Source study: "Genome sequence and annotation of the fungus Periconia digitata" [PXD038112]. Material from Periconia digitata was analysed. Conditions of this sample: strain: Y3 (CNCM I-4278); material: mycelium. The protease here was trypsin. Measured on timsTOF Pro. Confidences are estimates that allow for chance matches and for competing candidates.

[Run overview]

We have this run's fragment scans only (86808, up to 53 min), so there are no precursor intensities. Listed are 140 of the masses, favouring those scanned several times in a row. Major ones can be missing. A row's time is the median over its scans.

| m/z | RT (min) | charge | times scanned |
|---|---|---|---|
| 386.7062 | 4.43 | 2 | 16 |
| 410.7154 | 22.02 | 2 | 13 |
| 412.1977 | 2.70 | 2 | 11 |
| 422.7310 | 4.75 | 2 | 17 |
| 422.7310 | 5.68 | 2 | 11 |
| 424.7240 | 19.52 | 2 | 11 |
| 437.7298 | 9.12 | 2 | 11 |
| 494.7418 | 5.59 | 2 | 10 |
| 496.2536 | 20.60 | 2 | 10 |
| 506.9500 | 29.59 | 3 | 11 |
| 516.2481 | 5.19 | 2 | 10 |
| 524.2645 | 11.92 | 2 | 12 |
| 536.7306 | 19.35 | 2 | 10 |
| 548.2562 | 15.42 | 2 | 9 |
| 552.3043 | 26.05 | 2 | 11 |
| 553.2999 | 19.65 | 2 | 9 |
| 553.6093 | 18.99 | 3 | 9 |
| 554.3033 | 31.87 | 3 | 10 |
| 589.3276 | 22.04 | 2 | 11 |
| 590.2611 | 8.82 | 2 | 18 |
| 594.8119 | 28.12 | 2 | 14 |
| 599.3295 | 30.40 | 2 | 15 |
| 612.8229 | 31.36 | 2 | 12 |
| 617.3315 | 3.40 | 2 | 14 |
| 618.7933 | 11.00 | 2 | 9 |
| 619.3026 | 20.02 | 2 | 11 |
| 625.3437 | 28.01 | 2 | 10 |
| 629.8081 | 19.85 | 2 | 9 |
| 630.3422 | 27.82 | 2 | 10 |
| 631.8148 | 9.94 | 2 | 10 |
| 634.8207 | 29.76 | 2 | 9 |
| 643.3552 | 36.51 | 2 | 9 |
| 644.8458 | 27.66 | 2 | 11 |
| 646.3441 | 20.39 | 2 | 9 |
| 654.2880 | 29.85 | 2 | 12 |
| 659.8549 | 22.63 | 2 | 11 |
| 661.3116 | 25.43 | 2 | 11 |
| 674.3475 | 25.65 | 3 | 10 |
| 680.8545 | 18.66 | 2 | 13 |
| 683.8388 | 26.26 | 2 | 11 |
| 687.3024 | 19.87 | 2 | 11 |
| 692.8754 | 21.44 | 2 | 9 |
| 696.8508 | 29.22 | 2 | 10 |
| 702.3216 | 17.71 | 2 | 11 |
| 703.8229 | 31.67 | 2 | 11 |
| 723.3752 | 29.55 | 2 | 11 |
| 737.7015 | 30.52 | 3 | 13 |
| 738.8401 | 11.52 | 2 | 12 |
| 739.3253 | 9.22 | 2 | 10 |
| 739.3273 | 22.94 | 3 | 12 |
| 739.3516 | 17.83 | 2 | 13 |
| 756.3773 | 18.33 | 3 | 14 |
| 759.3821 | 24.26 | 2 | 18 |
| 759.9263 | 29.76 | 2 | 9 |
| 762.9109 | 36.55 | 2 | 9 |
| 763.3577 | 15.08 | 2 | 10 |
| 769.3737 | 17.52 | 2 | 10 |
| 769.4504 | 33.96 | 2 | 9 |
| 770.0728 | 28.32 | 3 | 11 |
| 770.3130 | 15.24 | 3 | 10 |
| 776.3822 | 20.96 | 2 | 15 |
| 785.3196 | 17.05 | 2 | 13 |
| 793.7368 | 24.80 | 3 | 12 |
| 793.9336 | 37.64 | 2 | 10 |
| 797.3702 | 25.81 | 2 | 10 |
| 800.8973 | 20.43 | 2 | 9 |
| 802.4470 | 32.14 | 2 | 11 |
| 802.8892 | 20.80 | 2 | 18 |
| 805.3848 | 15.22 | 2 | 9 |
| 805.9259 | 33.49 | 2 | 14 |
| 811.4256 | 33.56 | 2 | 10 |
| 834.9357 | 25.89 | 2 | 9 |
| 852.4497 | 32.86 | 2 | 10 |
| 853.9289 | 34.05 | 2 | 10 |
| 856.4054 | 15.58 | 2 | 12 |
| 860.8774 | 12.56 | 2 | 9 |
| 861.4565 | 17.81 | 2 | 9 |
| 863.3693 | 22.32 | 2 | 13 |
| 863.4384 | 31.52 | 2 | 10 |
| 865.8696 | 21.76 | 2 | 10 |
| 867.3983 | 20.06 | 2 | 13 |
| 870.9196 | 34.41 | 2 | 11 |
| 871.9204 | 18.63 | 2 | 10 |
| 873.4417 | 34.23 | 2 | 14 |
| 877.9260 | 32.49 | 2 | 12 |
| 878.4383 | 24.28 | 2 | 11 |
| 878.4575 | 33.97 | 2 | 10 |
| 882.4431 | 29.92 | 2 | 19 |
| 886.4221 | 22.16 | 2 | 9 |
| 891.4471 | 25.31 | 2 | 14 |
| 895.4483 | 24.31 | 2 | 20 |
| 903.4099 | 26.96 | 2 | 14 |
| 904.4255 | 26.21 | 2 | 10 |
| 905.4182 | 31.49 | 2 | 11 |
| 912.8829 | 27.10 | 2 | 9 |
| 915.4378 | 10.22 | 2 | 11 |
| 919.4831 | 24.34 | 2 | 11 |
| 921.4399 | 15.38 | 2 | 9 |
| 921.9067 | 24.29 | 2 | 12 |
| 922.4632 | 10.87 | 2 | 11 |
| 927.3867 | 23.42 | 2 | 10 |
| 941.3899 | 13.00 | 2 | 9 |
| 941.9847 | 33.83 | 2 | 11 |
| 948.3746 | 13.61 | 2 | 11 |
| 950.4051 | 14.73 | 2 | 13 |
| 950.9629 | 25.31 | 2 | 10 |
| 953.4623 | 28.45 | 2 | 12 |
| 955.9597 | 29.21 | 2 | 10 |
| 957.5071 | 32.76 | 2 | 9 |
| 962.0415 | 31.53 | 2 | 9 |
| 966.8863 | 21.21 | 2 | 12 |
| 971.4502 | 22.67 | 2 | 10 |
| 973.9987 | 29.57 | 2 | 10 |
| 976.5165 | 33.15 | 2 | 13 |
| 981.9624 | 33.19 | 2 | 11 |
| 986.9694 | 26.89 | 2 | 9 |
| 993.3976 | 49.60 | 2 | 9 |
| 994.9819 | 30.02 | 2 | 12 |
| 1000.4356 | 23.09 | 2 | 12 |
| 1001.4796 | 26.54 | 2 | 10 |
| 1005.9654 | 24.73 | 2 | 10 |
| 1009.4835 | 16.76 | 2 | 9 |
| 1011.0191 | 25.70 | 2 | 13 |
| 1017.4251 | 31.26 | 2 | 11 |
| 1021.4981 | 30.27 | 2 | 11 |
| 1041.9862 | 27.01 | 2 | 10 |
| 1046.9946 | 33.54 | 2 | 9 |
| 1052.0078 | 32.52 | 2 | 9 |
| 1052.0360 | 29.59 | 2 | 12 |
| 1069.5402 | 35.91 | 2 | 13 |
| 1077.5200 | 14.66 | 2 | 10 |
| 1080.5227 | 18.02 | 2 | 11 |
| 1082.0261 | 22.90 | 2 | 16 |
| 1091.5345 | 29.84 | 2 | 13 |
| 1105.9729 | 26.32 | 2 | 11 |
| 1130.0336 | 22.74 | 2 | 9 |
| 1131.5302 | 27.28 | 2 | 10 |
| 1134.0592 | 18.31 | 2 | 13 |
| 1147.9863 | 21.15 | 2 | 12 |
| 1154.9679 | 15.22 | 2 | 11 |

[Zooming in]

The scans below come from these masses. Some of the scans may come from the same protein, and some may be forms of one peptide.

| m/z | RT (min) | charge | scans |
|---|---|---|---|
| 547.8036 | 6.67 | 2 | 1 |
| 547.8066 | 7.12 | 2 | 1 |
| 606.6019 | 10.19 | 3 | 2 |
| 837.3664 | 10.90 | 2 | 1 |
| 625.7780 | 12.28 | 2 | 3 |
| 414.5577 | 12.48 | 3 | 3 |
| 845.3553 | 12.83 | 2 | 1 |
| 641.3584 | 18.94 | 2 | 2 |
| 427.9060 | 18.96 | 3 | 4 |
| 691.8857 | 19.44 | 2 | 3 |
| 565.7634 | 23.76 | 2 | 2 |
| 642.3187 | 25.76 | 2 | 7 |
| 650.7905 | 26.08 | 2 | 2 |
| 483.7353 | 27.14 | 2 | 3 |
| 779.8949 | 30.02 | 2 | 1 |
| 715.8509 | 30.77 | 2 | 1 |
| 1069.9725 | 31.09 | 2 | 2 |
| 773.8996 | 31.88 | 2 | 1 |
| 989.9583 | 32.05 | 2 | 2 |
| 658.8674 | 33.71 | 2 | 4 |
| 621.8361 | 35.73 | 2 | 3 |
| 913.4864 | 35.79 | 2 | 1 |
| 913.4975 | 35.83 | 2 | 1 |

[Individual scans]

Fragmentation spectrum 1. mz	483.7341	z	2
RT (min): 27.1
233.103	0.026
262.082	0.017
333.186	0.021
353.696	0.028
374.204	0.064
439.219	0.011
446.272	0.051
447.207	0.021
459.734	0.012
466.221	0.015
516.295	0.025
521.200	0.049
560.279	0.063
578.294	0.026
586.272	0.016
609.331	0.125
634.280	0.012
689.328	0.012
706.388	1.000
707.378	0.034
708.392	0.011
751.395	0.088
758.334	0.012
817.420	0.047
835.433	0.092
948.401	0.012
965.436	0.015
Fragment ions: 333.186 = y2, 446.272 = y3, 609.331 = y4, 706.388 = y5, 353.696 = y5^2, 835.433 = y6, 521.200 = b4, 634.280 = b5, 817.420 = y6-18, 374.204 = internal PYL, 560.279 = internal PYLW
Assignment: MEPYLWK (secure)

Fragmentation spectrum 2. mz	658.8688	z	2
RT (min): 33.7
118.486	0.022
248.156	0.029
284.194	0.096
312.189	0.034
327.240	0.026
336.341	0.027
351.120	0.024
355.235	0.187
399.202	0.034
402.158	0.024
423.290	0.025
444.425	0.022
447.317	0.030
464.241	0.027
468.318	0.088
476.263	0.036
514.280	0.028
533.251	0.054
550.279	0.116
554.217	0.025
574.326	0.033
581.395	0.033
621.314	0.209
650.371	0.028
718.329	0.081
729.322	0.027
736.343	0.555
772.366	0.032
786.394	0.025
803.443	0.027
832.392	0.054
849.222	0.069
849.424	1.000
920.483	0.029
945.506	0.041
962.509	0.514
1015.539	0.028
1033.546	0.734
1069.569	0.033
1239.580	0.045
Fragment ions: 248.156 = y2, 550.279 = y5, 621.314 = y6, 736.343 = y7, 849.424 = y8, 962.509 = y9, 1033.546 = y10, 284.194 = b3, 355.235 = b4, 468.318 = b5, 581.395 = b6, 1069.569 = b11, 533.251 = y5-17, 718.329 = y7-18, 832.392 = y8-17, 1015.539 = y10-18, 402.158 = internal DATN
Assignment: GLIAILDATNSTK (secure)

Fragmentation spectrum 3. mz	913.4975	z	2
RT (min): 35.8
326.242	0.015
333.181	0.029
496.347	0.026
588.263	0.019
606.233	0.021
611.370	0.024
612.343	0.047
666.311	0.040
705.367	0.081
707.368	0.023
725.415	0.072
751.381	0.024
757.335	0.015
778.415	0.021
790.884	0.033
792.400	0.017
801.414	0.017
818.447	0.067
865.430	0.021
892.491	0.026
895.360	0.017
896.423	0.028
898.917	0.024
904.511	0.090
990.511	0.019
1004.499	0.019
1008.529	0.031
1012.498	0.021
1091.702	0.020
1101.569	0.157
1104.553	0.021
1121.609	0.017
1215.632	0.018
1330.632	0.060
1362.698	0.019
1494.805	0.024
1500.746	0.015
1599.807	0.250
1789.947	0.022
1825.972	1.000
Fragment ions: 705.367 = y6, 818.447 = y7, 1101.569 = y10, 1330.632 = y12, 1500.746 = y14, 1599.807 = y15, 326.242 = b3, 496.347 = b5, 611.370 = b6, 725.415 = b7, 1008.529 = b10, 1121.609 = b11, 990.511 = b10-18, 1362.698 = b13-18, 1825.972 = precursor
Assignment: IIVGIDNPADIC[Carbamidomethyl]VISAR (probable)

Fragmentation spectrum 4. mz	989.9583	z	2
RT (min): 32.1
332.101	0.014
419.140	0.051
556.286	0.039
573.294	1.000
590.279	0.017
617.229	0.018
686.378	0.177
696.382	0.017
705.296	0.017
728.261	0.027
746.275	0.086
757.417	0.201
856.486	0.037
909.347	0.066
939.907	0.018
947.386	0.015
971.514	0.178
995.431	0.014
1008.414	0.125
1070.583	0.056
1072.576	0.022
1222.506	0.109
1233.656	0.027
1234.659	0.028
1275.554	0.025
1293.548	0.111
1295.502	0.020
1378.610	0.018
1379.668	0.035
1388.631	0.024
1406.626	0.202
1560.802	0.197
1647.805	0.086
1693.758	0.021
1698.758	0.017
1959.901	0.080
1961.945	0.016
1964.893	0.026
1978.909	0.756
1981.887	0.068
Fragment ions: 573.294 = y5, 686.378 = y6, 757.417 = y7, 856.486 = y8, 971.514 = y9, 1070.583 = y10, 1233.656 = y11, 1560.802 = y14, 1647.805 = y15, 419.140 = b4, 617.229 = b6, 746.275 = b7, 909.347 = b8, 1008.414 = b9, 1222.506 = b11, 1293.548 = b12, 1406.626 = b13, 728.261 = b7-18, 1275.554 = b12-18, 1388.631 = b13-18, 1978.909 = precursor, 590.279 = internal PTEYV, 1234.659 = y11 isotope
Assignment: DTDSPTEYVDVAIPTNNK (secure)

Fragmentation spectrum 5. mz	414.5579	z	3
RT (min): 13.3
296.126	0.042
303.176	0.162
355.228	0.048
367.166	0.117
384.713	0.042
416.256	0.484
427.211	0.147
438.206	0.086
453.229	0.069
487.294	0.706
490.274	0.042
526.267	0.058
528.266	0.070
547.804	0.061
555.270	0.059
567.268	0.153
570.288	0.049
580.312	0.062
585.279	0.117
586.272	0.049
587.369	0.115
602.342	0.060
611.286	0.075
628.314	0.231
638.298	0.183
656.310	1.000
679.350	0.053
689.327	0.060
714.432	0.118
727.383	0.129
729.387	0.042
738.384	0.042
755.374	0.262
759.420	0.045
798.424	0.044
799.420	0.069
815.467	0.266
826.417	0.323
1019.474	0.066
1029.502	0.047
Fragment ions: 303.176 = y3, 416.256 = y4, 487.294 = y5, 714.432 = y8, 815.467 = y9, 547.804 = y12^2, 427.211 = b4, 528.266 = b5, 585.279 = b6, 656.310 = b7, 755.374 = b8, 826.417 = b9, 567.268 = b6-18, 638.298 = b7-18, 628.314 = a7, 727.383 = a8, 798.424 = a9
Assignment: FAAHTGAVAIAGR (secure)

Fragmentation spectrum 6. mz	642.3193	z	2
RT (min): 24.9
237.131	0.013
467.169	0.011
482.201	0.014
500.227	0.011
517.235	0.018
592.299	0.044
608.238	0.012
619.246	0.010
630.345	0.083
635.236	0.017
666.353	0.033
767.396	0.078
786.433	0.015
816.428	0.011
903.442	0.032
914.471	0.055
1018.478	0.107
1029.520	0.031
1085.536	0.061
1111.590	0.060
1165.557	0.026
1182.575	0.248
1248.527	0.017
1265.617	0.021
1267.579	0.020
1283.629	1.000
Fragment ions: 666.353 = y5, 767.396 = y6, 914.471 = y7, 1085.536 = y9, 1182.575 = y10, 517.235 = b5, 1165.557 = y10-17, 1283.629 = precursor
Assignment: TPGNFTNYITR (secure)

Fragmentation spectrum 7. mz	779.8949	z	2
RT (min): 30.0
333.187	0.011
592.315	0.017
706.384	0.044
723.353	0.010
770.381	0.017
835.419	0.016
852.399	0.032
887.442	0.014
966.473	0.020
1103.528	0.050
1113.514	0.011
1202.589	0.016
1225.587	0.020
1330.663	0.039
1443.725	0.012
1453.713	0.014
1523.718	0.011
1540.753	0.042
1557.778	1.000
Fragment ions: 333.187 = y2, 706.384 = y5, 835.419 = y6, 966.473 = y7, 1103.528 = y8, 1202.589 = y9, 1330.663 = y10, 1443.725 = y11, 592.315 = b5, 723.353 = b6, 852.399 = b7, 1225.587 = b10, 770.381 = precursor-18^2, 1557.778 = precursor
Assignment: NLQVHMEPYLWK as its M+1 isotope (secure)

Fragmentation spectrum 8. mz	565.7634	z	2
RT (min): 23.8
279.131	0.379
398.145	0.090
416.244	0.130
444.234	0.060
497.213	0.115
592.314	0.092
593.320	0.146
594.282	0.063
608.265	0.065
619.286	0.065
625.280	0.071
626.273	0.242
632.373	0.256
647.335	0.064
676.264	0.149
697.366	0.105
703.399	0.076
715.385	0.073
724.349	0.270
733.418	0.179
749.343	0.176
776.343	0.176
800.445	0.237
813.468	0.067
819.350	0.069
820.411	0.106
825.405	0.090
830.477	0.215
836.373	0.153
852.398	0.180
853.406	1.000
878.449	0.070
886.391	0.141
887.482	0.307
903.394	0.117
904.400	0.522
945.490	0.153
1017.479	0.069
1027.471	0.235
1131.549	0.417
Fragment ions: 279.131 = y2, 676.264 = y5, 903.394 = y7, 592.314 = b5, 852.398 = b7
Assignment: NLQVHMEPY (favoured)

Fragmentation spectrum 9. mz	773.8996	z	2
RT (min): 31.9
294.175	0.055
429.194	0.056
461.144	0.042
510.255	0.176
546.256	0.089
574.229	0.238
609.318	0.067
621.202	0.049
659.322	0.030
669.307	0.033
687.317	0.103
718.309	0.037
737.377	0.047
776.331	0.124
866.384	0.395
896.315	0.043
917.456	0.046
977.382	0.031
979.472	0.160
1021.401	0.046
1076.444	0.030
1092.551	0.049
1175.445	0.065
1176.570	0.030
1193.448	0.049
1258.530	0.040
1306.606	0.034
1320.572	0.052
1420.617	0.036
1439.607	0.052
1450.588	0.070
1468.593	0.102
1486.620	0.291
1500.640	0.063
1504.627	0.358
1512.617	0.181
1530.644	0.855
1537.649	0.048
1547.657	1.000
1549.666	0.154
Fragment ions: none made
Assignment: unknown

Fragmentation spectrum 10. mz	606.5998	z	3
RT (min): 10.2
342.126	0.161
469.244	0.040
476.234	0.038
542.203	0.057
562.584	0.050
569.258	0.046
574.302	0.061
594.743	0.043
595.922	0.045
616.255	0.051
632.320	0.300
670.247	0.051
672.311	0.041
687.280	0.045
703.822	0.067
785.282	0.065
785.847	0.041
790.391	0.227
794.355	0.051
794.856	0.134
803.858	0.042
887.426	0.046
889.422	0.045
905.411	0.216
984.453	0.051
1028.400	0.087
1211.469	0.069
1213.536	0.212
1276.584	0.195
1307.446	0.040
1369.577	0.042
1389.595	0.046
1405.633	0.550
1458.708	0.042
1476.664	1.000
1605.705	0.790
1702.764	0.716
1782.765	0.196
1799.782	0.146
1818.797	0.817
Fragment ions: 476.234 = y4, 632.320 = y6, 790.391 = y8, 905.411 = y9, 1276.584 = y12, 1405.633 = y13, 1476.664 = y14, 1605.705 = y15, 1702.764 = y16, 342.126 = b3, 542.203 = b5, 785.282 = b7, 1028.400 = b9, 794.355 = y15-18^2, 794.856 = y15-17^2
Assignment: DPEAEENKDSAGVEEAK (secure)

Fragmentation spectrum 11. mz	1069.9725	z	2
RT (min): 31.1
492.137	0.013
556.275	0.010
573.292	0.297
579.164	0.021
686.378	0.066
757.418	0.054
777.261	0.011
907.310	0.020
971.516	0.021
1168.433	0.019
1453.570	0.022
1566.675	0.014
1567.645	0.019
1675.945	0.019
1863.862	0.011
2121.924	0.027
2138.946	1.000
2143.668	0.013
Relative to scan 4, the neutral mass is about 160.03 Da heavier. Shared peaks include that scan's y5, y6, y7 and y9. Moved by the same mass: that scan's b4 to 579.164 (b5 here), b6 to 777.261 (b7 here), b9 to 1168.433 (b10 here), b12 to 1453.570 (b13 here), b13 to 1566.675 (b14 here).
Fragment ions: 573.292 = y5, 686.378 = y6, 757.418 = y7, 971.516 = y9, 1863.862 = y17, 492.137 = b4, 579.164 = b5, 777.261 = b7, 1168.433 = b10, 1453.570 = b13, 1566.675 = b14, 556.275 = y5-17, 2138.946 = precursor
Assignment: C[Carbamidomethyl]DTDSPTEYVDVAIPTNNK (probable)

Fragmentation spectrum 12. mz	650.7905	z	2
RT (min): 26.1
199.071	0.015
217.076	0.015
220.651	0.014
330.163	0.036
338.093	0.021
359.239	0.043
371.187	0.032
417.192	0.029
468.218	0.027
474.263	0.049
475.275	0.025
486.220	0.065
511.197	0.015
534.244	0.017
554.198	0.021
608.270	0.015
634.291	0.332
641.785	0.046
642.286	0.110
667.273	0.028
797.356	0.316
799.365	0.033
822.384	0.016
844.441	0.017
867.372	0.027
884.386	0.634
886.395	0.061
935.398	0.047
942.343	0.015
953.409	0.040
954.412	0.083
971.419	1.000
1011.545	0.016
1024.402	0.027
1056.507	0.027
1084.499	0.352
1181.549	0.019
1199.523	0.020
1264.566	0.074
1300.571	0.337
Fragment ions: 797.356 = y9, 884.386 = y10, 971.419 = y11, 1199.523 = y13, 330.163 = b3, 417.192 = b4, 953.409 = y11-18, 641.785 = precursor-18^2, 1300.571 = precursor
Assignment: TEVSSSSSSSGSAK (probable)

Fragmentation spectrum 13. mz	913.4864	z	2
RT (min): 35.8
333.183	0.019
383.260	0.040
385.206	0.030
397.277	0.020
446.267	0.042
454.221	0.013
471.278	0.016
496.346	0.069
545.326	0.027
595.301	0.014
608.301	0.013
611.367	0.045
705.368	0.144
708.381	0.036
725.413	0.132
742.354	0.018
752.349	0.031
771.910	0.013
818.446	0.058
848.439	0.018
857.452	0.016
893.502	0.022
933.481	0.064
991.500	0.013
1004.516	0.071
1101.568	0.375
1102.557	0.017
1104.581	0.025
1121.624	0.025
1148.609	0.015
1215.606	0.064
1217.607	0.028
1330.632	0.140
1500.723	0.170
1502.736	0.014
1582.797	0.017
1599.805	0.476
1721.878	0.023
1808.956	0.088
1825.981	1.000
Same precursor as scan 3 and at about the same time. The peaks in common include that scan's b7, b11, y6, y7, y10, y12, y14 and y15.
Fragment ions: 333.183 = y3, 446.267 = y4, 545.326 = y5, 705.368 = y6, 818.446 = y7, 933.481 = y8, 1004.516 = y9, 1101.568 = y10, 1215.606 = y11, 608.301 = y11^2, 1330.632 = y12, 1500.723 = y14, 1599.805 = y15, 383.260 = b4, 496.346 = b5, 611.367 = b6, 725.413 = b7, 893.502 = b9, 1121.624 = b11, 742.354 = y14-17^2, 1582.797 = y15-17, 848.439 = y16-17^2, 708.381 = b7-17, 991.500 = b10-17, 1104.581 = b11-17, 1825.981 = precursor, 385.206 = internal VGID
Assignment: IIVGIDNPADIC[Carbamidomethyl]VISAR (secure)

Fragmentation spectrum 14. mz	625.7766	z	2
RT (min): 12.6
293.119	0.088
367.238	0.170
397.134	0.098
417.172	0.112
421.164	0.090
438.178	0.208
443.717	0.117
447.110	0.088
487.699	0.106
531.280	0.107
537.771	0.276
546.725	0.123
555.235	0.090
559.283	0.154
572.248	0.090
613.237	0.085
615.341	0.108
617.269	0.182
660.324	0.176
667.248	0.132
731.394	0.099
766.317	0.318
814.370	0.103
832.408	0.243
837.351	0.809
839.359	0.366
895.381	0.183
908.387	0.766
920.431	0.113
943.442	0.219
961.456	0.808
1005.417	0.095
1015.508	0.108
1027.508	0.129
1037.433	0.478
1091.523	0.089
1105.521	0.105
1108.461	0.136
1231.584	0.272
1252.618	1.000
Fragment ions: 438.178 = y3, 667.248 = y5, 766.317 = y6, 837.351 = y7, 908.387 = y8, 1037.433 = y9, 1108.461 = y10, 617.269 = precursor-17^2
Assignment: AAAEAAVNDMC[Carbamidomethyl]K (secure)

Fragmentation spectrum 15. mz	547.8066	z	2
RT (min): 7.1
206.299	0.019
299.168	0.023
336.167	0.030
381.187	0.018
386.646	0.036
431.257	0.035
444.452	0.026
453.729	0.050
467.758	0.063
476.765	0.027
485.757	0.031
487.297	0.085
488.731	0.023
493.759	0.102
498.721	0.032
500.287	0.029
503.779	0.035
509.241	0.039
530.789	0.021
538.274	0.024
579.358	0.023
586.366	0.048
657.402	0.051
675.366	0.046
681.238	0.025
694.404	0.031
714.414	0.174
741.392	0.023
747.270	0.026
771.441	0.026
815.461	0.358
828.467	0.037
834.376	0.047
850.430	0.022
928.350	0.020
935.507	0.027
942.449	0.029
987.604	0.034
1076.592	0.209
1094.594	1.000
Fragment ions: 487.297 = y5, 586.366 = y6, 657.402 = y7, 714.414 = y8, 815.461 = y9, 476.765 = y10^2, 381.187 = b4, 509.241 = b6, 935.507 = y10-17, 467.758 = y10-18^2, 503.779 = y11-17^2, 1094.594 = precursor, 299.168 = internal GAVA
Assignment: AAHTGAVAIAGR (secure)

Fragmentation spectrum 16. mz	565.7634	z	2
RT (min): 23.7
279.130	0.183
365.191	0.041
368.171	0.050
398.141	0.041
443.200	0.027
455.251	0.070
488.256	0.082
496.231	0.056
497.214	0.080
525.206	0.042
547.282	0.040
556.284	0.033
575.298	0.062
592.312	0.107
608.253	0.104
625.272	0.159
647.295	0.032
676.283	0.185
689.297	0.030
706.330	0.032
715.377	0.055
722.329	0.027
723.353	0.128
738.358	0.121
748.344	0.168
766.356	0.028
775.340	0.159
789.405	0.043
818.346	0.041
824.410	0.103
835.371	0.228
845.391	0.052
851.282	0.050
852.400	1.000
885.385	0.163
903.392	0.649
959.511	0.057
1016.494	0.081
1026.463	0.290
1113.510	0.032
Fragment ions: 279.130 = y2, 676.283 = y5, 775.340 = y6, 903.392 = y7, 1016.494 = y8, 455.251 = b4, 592.312 = b5, 723.353 = b6, 852.400 = b7, 885.385 = y7-18, 443.200 = y7-18^2, 575.298 = b5-17, 706.330 = b6-17, 835.371 = b7-17, 365.191 = internal QVH, 368.171 = internal VHM, 496.231 = internal QVHM, 497.214 = internal VHME
Assignment: NLQVHMEPY (secure)

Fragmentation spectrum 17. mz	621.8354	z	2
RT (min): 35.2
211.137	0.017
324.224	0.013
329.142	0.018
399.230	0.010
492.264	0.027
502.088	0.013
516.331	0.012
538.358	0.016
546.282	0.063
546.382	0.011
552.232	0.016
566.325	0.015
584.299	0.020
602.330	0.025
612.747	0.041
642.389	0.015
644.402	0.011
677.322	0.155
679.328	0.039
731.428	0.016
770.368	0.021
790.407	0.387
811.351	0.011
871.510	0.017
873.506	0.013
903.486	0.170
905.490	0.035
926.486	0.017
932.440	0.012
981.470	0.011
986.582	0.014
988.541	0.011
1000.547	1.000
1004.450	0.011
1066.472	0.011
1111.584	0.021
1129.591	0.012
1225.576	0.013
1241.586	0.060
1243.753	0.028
Fragment ions: 546.282 = y4, 677.322 = y5, 790.407 = y6, 903.486 = y7, 1000.547 = y8, 1129.591 = y9, 399.230 = y3-18, 492.264 = y8-17^2, 1111.584 = y9-18, 324.224 = internal PII
Assignment: LEPIIMELER (secure)

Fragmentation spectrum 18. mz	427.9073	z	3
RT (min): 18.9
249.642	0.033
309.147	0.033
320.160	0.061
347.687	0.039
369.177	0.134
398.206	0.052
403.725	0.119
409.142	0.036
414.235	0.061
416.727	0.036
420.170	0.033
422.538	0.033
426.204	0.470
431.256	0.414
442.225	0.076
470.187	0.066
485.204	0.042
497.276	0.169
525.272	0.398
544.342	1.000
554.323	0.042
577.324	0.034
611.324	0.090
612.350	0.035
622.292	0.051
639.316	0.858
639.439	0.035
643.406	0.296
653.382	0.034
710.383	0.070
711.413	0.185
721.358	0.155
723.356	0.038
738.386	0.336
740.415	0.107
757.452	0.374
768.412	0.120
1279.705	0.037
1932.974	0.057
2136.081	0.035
Fragment ions: 431.256 = y4, 544.342 = y5, 643.406 = y6, 757.452 = y7, 426.204 = b4, 525.272 = b5, 639.316 = b6, 320.160 = b6^2, 738.386 = b7, 414.235 = y4-17, 740.415 = y7-17, 622.292 = b6-17, 721.358 = b7-17, 497.276 = a5, 710.383 = a7
Assignment: RPDGVNVINIGK (probable)

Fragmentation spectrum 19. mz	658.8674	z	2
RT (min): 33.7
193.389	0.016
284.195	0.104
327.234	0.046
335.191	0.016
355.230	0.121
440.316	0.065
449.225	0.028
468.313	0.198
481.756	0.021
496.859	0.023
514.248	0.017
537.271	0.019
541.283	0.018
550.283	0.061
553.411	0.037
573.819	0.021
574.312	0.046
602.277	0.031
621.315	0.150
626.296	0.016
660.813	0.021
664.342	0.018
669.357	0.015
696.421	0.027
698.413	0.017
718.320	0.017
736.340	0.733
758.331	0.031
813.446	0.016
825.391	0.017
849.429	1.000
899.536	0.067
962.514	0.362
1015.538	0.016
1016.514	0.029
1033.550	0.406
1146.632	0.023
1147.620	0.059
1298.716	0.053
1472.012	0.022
The same precursor as scan 2 and at about the same time. Shared peaks include that scan's b4, b5, y5, y6, y7, y8, y9 and y10.
Fragment ions: 335.191 = y3, 449.225 = y4, 550.283 = y5, 621.315 = y6, 736.340 = y7, 849.429 = y8, 962.514 = y9, 481.756 = y9^2, 1033.550 = y10, 1146.632 = y11, 573.819 = y11^2, 284.195 = b3, 355.230 = b4, 468.313 = b5, 696.421 = b7, 718.320 = y7-18, 1015.538 = y10-18, 1016.514 = y10-17
Assignment: GLIAILDATNSTK (secure)

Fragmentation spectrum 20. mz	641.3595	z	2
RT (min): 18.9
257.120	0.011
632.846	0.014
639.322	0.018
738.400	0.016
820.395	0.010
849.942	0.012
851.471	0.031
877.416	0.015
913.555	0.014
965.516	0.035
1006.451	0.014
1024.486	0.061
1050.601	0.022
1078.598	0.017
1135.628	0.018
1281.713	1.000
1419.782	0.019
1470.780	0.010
Fragment ions: 913.555 = y9, 639.322 = b6, 738.400 = b7, 851.471 = b8, 965.516 = b9, 1078.598 = b10, 1135.628 = b11, 1050.601 = a10, 632.846 = precursor-17^2
Assignment: RPDGVNVINIGK (probable)

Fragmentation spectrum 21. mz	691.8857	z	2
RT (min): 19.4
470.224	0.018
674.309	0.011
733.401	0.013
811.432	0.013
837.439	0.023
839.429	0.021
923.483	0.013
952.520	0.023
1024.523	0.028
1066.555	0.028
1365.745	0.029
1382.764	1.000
Fragment ions: 839.429 = b8, 952.520 = b9, 1066.555 = b10
Assignment: TRPDGVNVINIGK (probable)

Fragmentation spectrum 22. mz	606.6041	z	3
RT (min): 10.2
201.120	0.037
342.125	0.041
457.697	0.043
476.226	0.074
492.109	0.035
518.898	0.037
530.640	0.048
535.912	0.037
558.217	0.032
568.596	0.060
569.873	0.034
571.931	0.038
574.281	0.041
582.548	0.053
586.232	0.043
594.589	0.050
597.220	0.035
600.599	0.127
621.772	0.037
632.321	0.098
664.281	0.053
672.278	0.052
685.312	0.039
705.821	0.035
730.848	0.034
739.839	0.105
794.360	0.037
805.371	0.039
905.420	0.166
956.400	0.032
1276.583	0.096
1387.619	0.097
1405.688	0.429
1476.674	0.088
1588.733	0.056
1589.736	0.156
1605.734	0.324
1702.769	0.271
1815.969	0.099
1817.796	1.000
The same precursor as scan 10 and at about the same time. Shared peaks include scan 10's b3, y4, y6, y9, y12, y14, y15 and y16.
Fragment ions: 476.226 = y4, 632.321 = y6, 905.420 = y9, 574.281 = y11^2, 1276.583 = y12, 1476.674 = y14, 1605.734 = y15, 535.912 = y15^3, 1702.769 = y16, 342.125 = b3, 558.217 = b10^2, 201.120 = y2-17, 1387.619 = y13-18, 794.360 = y15-18^2, 600.599 = precursor-18^3, 1817.796 = precursor
Assignment: DPEAEENKDSAGVEEAK (secure)

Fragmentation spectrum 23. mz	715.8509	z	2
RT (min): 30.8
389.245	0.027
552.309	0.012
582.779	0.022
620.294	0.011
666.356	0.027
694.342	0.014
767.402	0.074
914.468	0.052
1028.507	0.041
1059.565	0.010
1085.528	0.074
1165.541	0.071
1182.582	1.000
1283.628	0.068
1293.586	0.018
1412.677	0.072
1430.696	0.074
Compared with scan 6, the neutral mass is about 147.06 Da heavier. Shared peaks include scan 6's y5, y6, y7, y9 and y10.
Fragment ions: 389.245 = y3, 552.309 = y4, 666.356 = y5, 767.402 = y6, 914.468 = y7, 1028.507 = y8, 1085.528 = y9, 1182.582 = y10, 1283.628 = y11, 1430.696 = precursor
Assignment: FTPGNFTNYITR (secure)

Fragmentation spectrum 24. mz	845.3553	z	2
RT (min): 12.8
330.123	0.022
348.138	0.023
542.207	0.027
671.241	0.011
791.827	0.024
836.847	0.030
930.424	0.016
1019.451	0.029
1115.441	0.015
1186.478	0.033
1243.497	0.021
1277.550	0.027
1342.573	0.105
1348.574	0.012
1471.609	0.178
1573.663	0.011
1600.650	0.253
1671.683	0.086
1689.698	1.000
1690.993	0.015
Against scan 10, this peptide measures about 128.08 Da lighter. Recurring here: that scan's b5. Shifted by that mass: that scan's y13 to 1277.550 (y12 here), y14 to 1348.574 (y13 here).
Fragment ions: 348.138 = y3, 1019.451 = y10, 1277.550 = y12, 1348.574 = y13, 542.207 = b5, 671.241 = b6, 1115.441 = b10, 1186.478 = b11, 1243.497 = b12, 1342.573 = b13, 1471.609 = b14, 1600.650 = b15, 330.123 = y3-18, 791.827 = b15-18^2, 836.847 = precursor-17^2, 1689.698 = precursor
Assignment: DPEAEENKDSAGVEEA (secure)

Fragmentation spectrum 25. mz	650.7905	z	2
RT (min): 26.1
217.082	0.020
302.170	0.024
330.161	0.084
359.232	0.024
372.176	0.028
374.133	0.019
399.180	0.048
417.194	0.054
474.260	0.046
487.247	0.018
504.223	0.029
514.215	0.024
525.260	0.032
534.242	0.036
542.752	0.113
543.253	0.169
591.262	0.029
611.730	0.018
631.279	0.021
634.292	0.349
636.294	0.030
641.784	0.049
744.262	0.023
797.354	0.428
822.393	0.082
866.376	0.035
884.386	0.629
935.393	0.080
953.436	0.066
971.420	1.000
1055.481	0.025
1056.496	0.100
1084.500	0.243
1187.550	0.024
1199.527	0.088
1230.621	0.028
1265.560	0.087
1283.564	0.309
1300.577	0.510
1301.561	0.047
Same precursor as scan 12 and at about the same time. Recurring here: scan 12's b3, b4, y9, y10, y11 and y13.
Fragment ions: 797.354 = y9, 399.180 = y9^2, 884.386 = y10, 971.420 = y11, 1199.527 = y13, 330.161 = b3, 417.194 = b4, 504.223 = b5, 591.262 = b6, 866.376 = y10-18, 302.170 = a3, 641.784 = precursor-18^2, 1300.577 = precursor
Assignment: TEVSSSSSSSGSAK (probable)

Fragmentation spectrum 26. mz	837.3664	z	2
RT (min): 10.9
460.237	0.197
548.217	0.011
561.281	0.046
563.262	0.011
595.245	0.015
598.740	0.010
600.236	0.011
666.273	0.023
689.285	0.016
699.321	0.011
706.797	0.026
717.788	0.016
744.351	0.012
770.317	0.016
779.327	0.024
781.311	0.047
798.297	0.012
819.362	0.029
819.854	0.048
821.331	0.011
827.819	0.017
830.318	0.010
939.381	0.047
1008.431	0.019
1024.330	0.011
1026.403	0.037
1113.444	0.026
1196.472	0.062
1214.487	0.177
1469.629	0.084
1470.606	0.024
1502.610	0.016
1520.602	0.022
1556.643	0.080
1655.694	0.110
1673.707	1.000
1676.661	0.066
Fragment ions: 460.237 = y5, 561.281 = y6, 1008.431 = y11, 595.245 = b5, 666.273 = b6, 781.311 = b7, 939.381 = b9, 1026.403 = b10, 1113.444 = b11, 1214.487 = b12, 706.797 = b14^2, 1469.629 = b15, 1556.643 = b16, 548.217 = b11-18^2, 1196.472 = b12-18, 598.740 = b12-18^2, 770.317 = b16-17^2
Assignment: AEHQEADGTSSTPTGSV (secure)

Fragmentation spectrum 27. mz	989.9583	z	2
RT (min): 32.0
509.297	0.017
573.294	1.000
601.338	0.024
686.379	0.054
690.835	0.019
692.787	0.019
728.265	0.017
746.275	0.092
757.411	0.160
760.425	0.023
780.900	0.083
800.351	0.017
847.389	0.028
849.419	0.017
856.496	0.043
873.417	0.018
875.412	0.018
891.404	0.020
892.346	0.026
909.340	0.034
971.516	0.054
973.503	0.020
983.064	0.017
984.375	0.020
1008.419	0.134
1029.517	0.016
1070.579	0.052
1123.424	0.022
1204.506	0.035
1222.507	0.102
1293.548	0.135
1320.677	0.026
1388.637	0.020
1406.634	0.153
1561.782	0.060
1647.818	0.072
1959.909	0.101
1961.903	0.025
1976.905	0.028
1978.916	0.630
Same precursor as scan 4 and at about the same time. Shared peaks include scan 4's b13, y5, y6, y7, y8, y9, y10 and y15.
Fragment ions: 573.294 = y5, 686.379 = y6, 757.411 = y7, 856.496 = y8, 971.516 = y9, 1070.579 = y10, 780.900 = y14^2, 1647.818 = y15, 746.275 = b7, 909.340 = b8, 1008.419 = b9, 1123.424 = b10, 1222.507 = b11, 1293.548 = b12, 1406.634 = b13, 873.417 = y16-17^2, 728.265 = b7-18, 1204.506 = b11-18, 1388.637 = b13-18, 1978.916 = precursor
Assignment: DTDSPTEYVDVAIPTNNK (secure)

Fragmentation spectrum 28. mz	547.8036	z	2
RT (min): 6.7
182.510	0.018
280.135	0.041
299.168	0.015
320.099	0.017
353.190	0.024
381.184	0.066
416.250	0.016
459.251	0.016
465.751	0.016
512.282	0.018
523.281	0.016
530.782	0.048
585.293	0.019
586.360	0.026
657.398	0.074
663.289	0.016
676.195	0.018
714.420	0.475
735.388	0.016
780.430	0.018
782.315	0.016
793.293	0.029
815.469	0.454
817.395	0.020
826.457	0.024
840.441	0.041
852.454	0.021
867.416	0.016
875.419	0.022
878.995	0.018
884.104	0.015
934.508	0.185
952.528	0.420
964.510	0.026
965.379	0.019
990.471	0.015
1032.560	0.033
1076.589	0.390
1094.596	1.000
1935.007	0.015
Same precursor as scan 15 and at about the same time. The peaks in common include that scan's b4, y6, y7, y8 and y9.
Fragment ions: 586.360 = y6, 657.398 = y7, 714.420 = y8, 815.469 = y9, 952.528 = y10, 512.282 = y11^2, 280.135 = b3, 381.184 = b4, 934.508 = y10-18, 353.190 = a4, 1094.596 = precursor, 299.168 = internal GAVA
Assignment: AAHTGAVAIAGR (secure)

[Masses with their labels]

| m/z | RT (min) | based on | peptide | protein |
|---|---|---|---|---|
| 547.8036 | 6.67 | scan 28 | AAHTGAVAIAGR | RPS0 |
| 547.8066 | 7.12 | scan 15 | AAHTGAVAIAGR | RPS0 |
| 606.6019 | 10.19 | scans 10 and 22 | DPEAEENKDSAGVEEAK | RPS0 |
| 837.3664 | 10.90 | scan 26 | AEHQEADGTSSTPTGSV | fructose-2,6-bisphosphate 2-phosphatase (A0A9W4UNR0) |
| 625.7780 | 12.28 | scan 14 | AAAEAAVNDMC[Carbamidomethyl]K | fructose-2,6-bisphosphate 2-phosphatase (A0A9W4UNR0) |
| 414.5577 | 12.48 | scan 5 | FAAHTGAVAIAGR | RPS0 |
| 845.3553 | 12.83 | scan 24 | DPEAEENKDSAGVEEA | RPS0 |
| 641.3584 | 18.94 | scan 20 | RPDGVNVINIGK | RPS0 |
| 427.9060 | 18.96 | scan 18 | RPDGVNVINIGK | RPS0 |
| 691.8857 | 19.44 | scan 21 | TRPDGVNVINIGK | RPS0 |
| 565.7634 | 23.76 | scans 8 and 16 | NLQVHMEPY | RPS0 |
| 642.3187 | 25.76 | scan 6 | TPGNFTNYITR | RPS0 |
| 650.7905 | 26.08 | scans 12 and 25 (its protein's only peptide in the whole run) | TEVSSSSSSSGSAK | Uncharacterized protein (A0A9W4URT3) (rests on one peptide) |
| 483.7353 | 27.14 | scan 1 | MEPYLWK | RPS0 |
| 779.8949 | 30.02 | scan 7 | NLQVHMEPYLWK as its M+1 isotope | RPS0 |
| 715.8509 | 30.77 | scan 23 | FTPGNFTNYITR | RPS0 |
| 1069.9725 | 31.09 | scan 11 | C[Carbamidomethyl]DTDSPTEYVDVAIPTNNK | RPS0 |
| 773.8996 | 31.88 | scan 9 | not assigned | - |
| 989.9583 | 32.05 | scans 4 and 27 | DTDSPTEYVDVAIPTNNK | RPS0 |
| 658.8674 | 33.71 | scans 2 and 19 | GLIAILDATNSTK | fructose-2,6-bisphosphate 2-phosphatase (A0A9W4UNR0) |
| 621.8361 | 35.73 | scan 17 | LEPIIMELER | fructose-2,6-bisphosphate 2-phosphatase (A0A9W4UNR0) |
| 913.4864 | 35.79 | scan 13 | IIVGIDNPADIC[Carbamidomethyl]VISAR | RPS0 |
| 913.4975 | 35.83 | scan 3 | IIVGIDNPADIC[Carbamidomethyl]VISAR | RPS0 |

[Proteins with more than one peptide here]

- Scans 1, 3, 4, 5, 6, 7, 10, 11, 13, 15, 16, 18, 20, 21, 22, 23, 24, 27 and 28: 14 peptides of Small ribosomal subunit protein uS2 (RPS0, A0A9W4XJG0). These scans cover residues 31-55, 66-82, 92-116, 150-168 and 209-225 of its 301 residues. Scan 8 may belong here too.
- Scans 2, 14, 17, 19 and 26: 4 peptides of fructose-2,6-bisphosphate 2-phosphatase (PDIGIT_LOCUS12717, A0A9W4UNR0). These scans cover residues 103-114, 121-133, 372-381 and 451-467 of its 467 residues.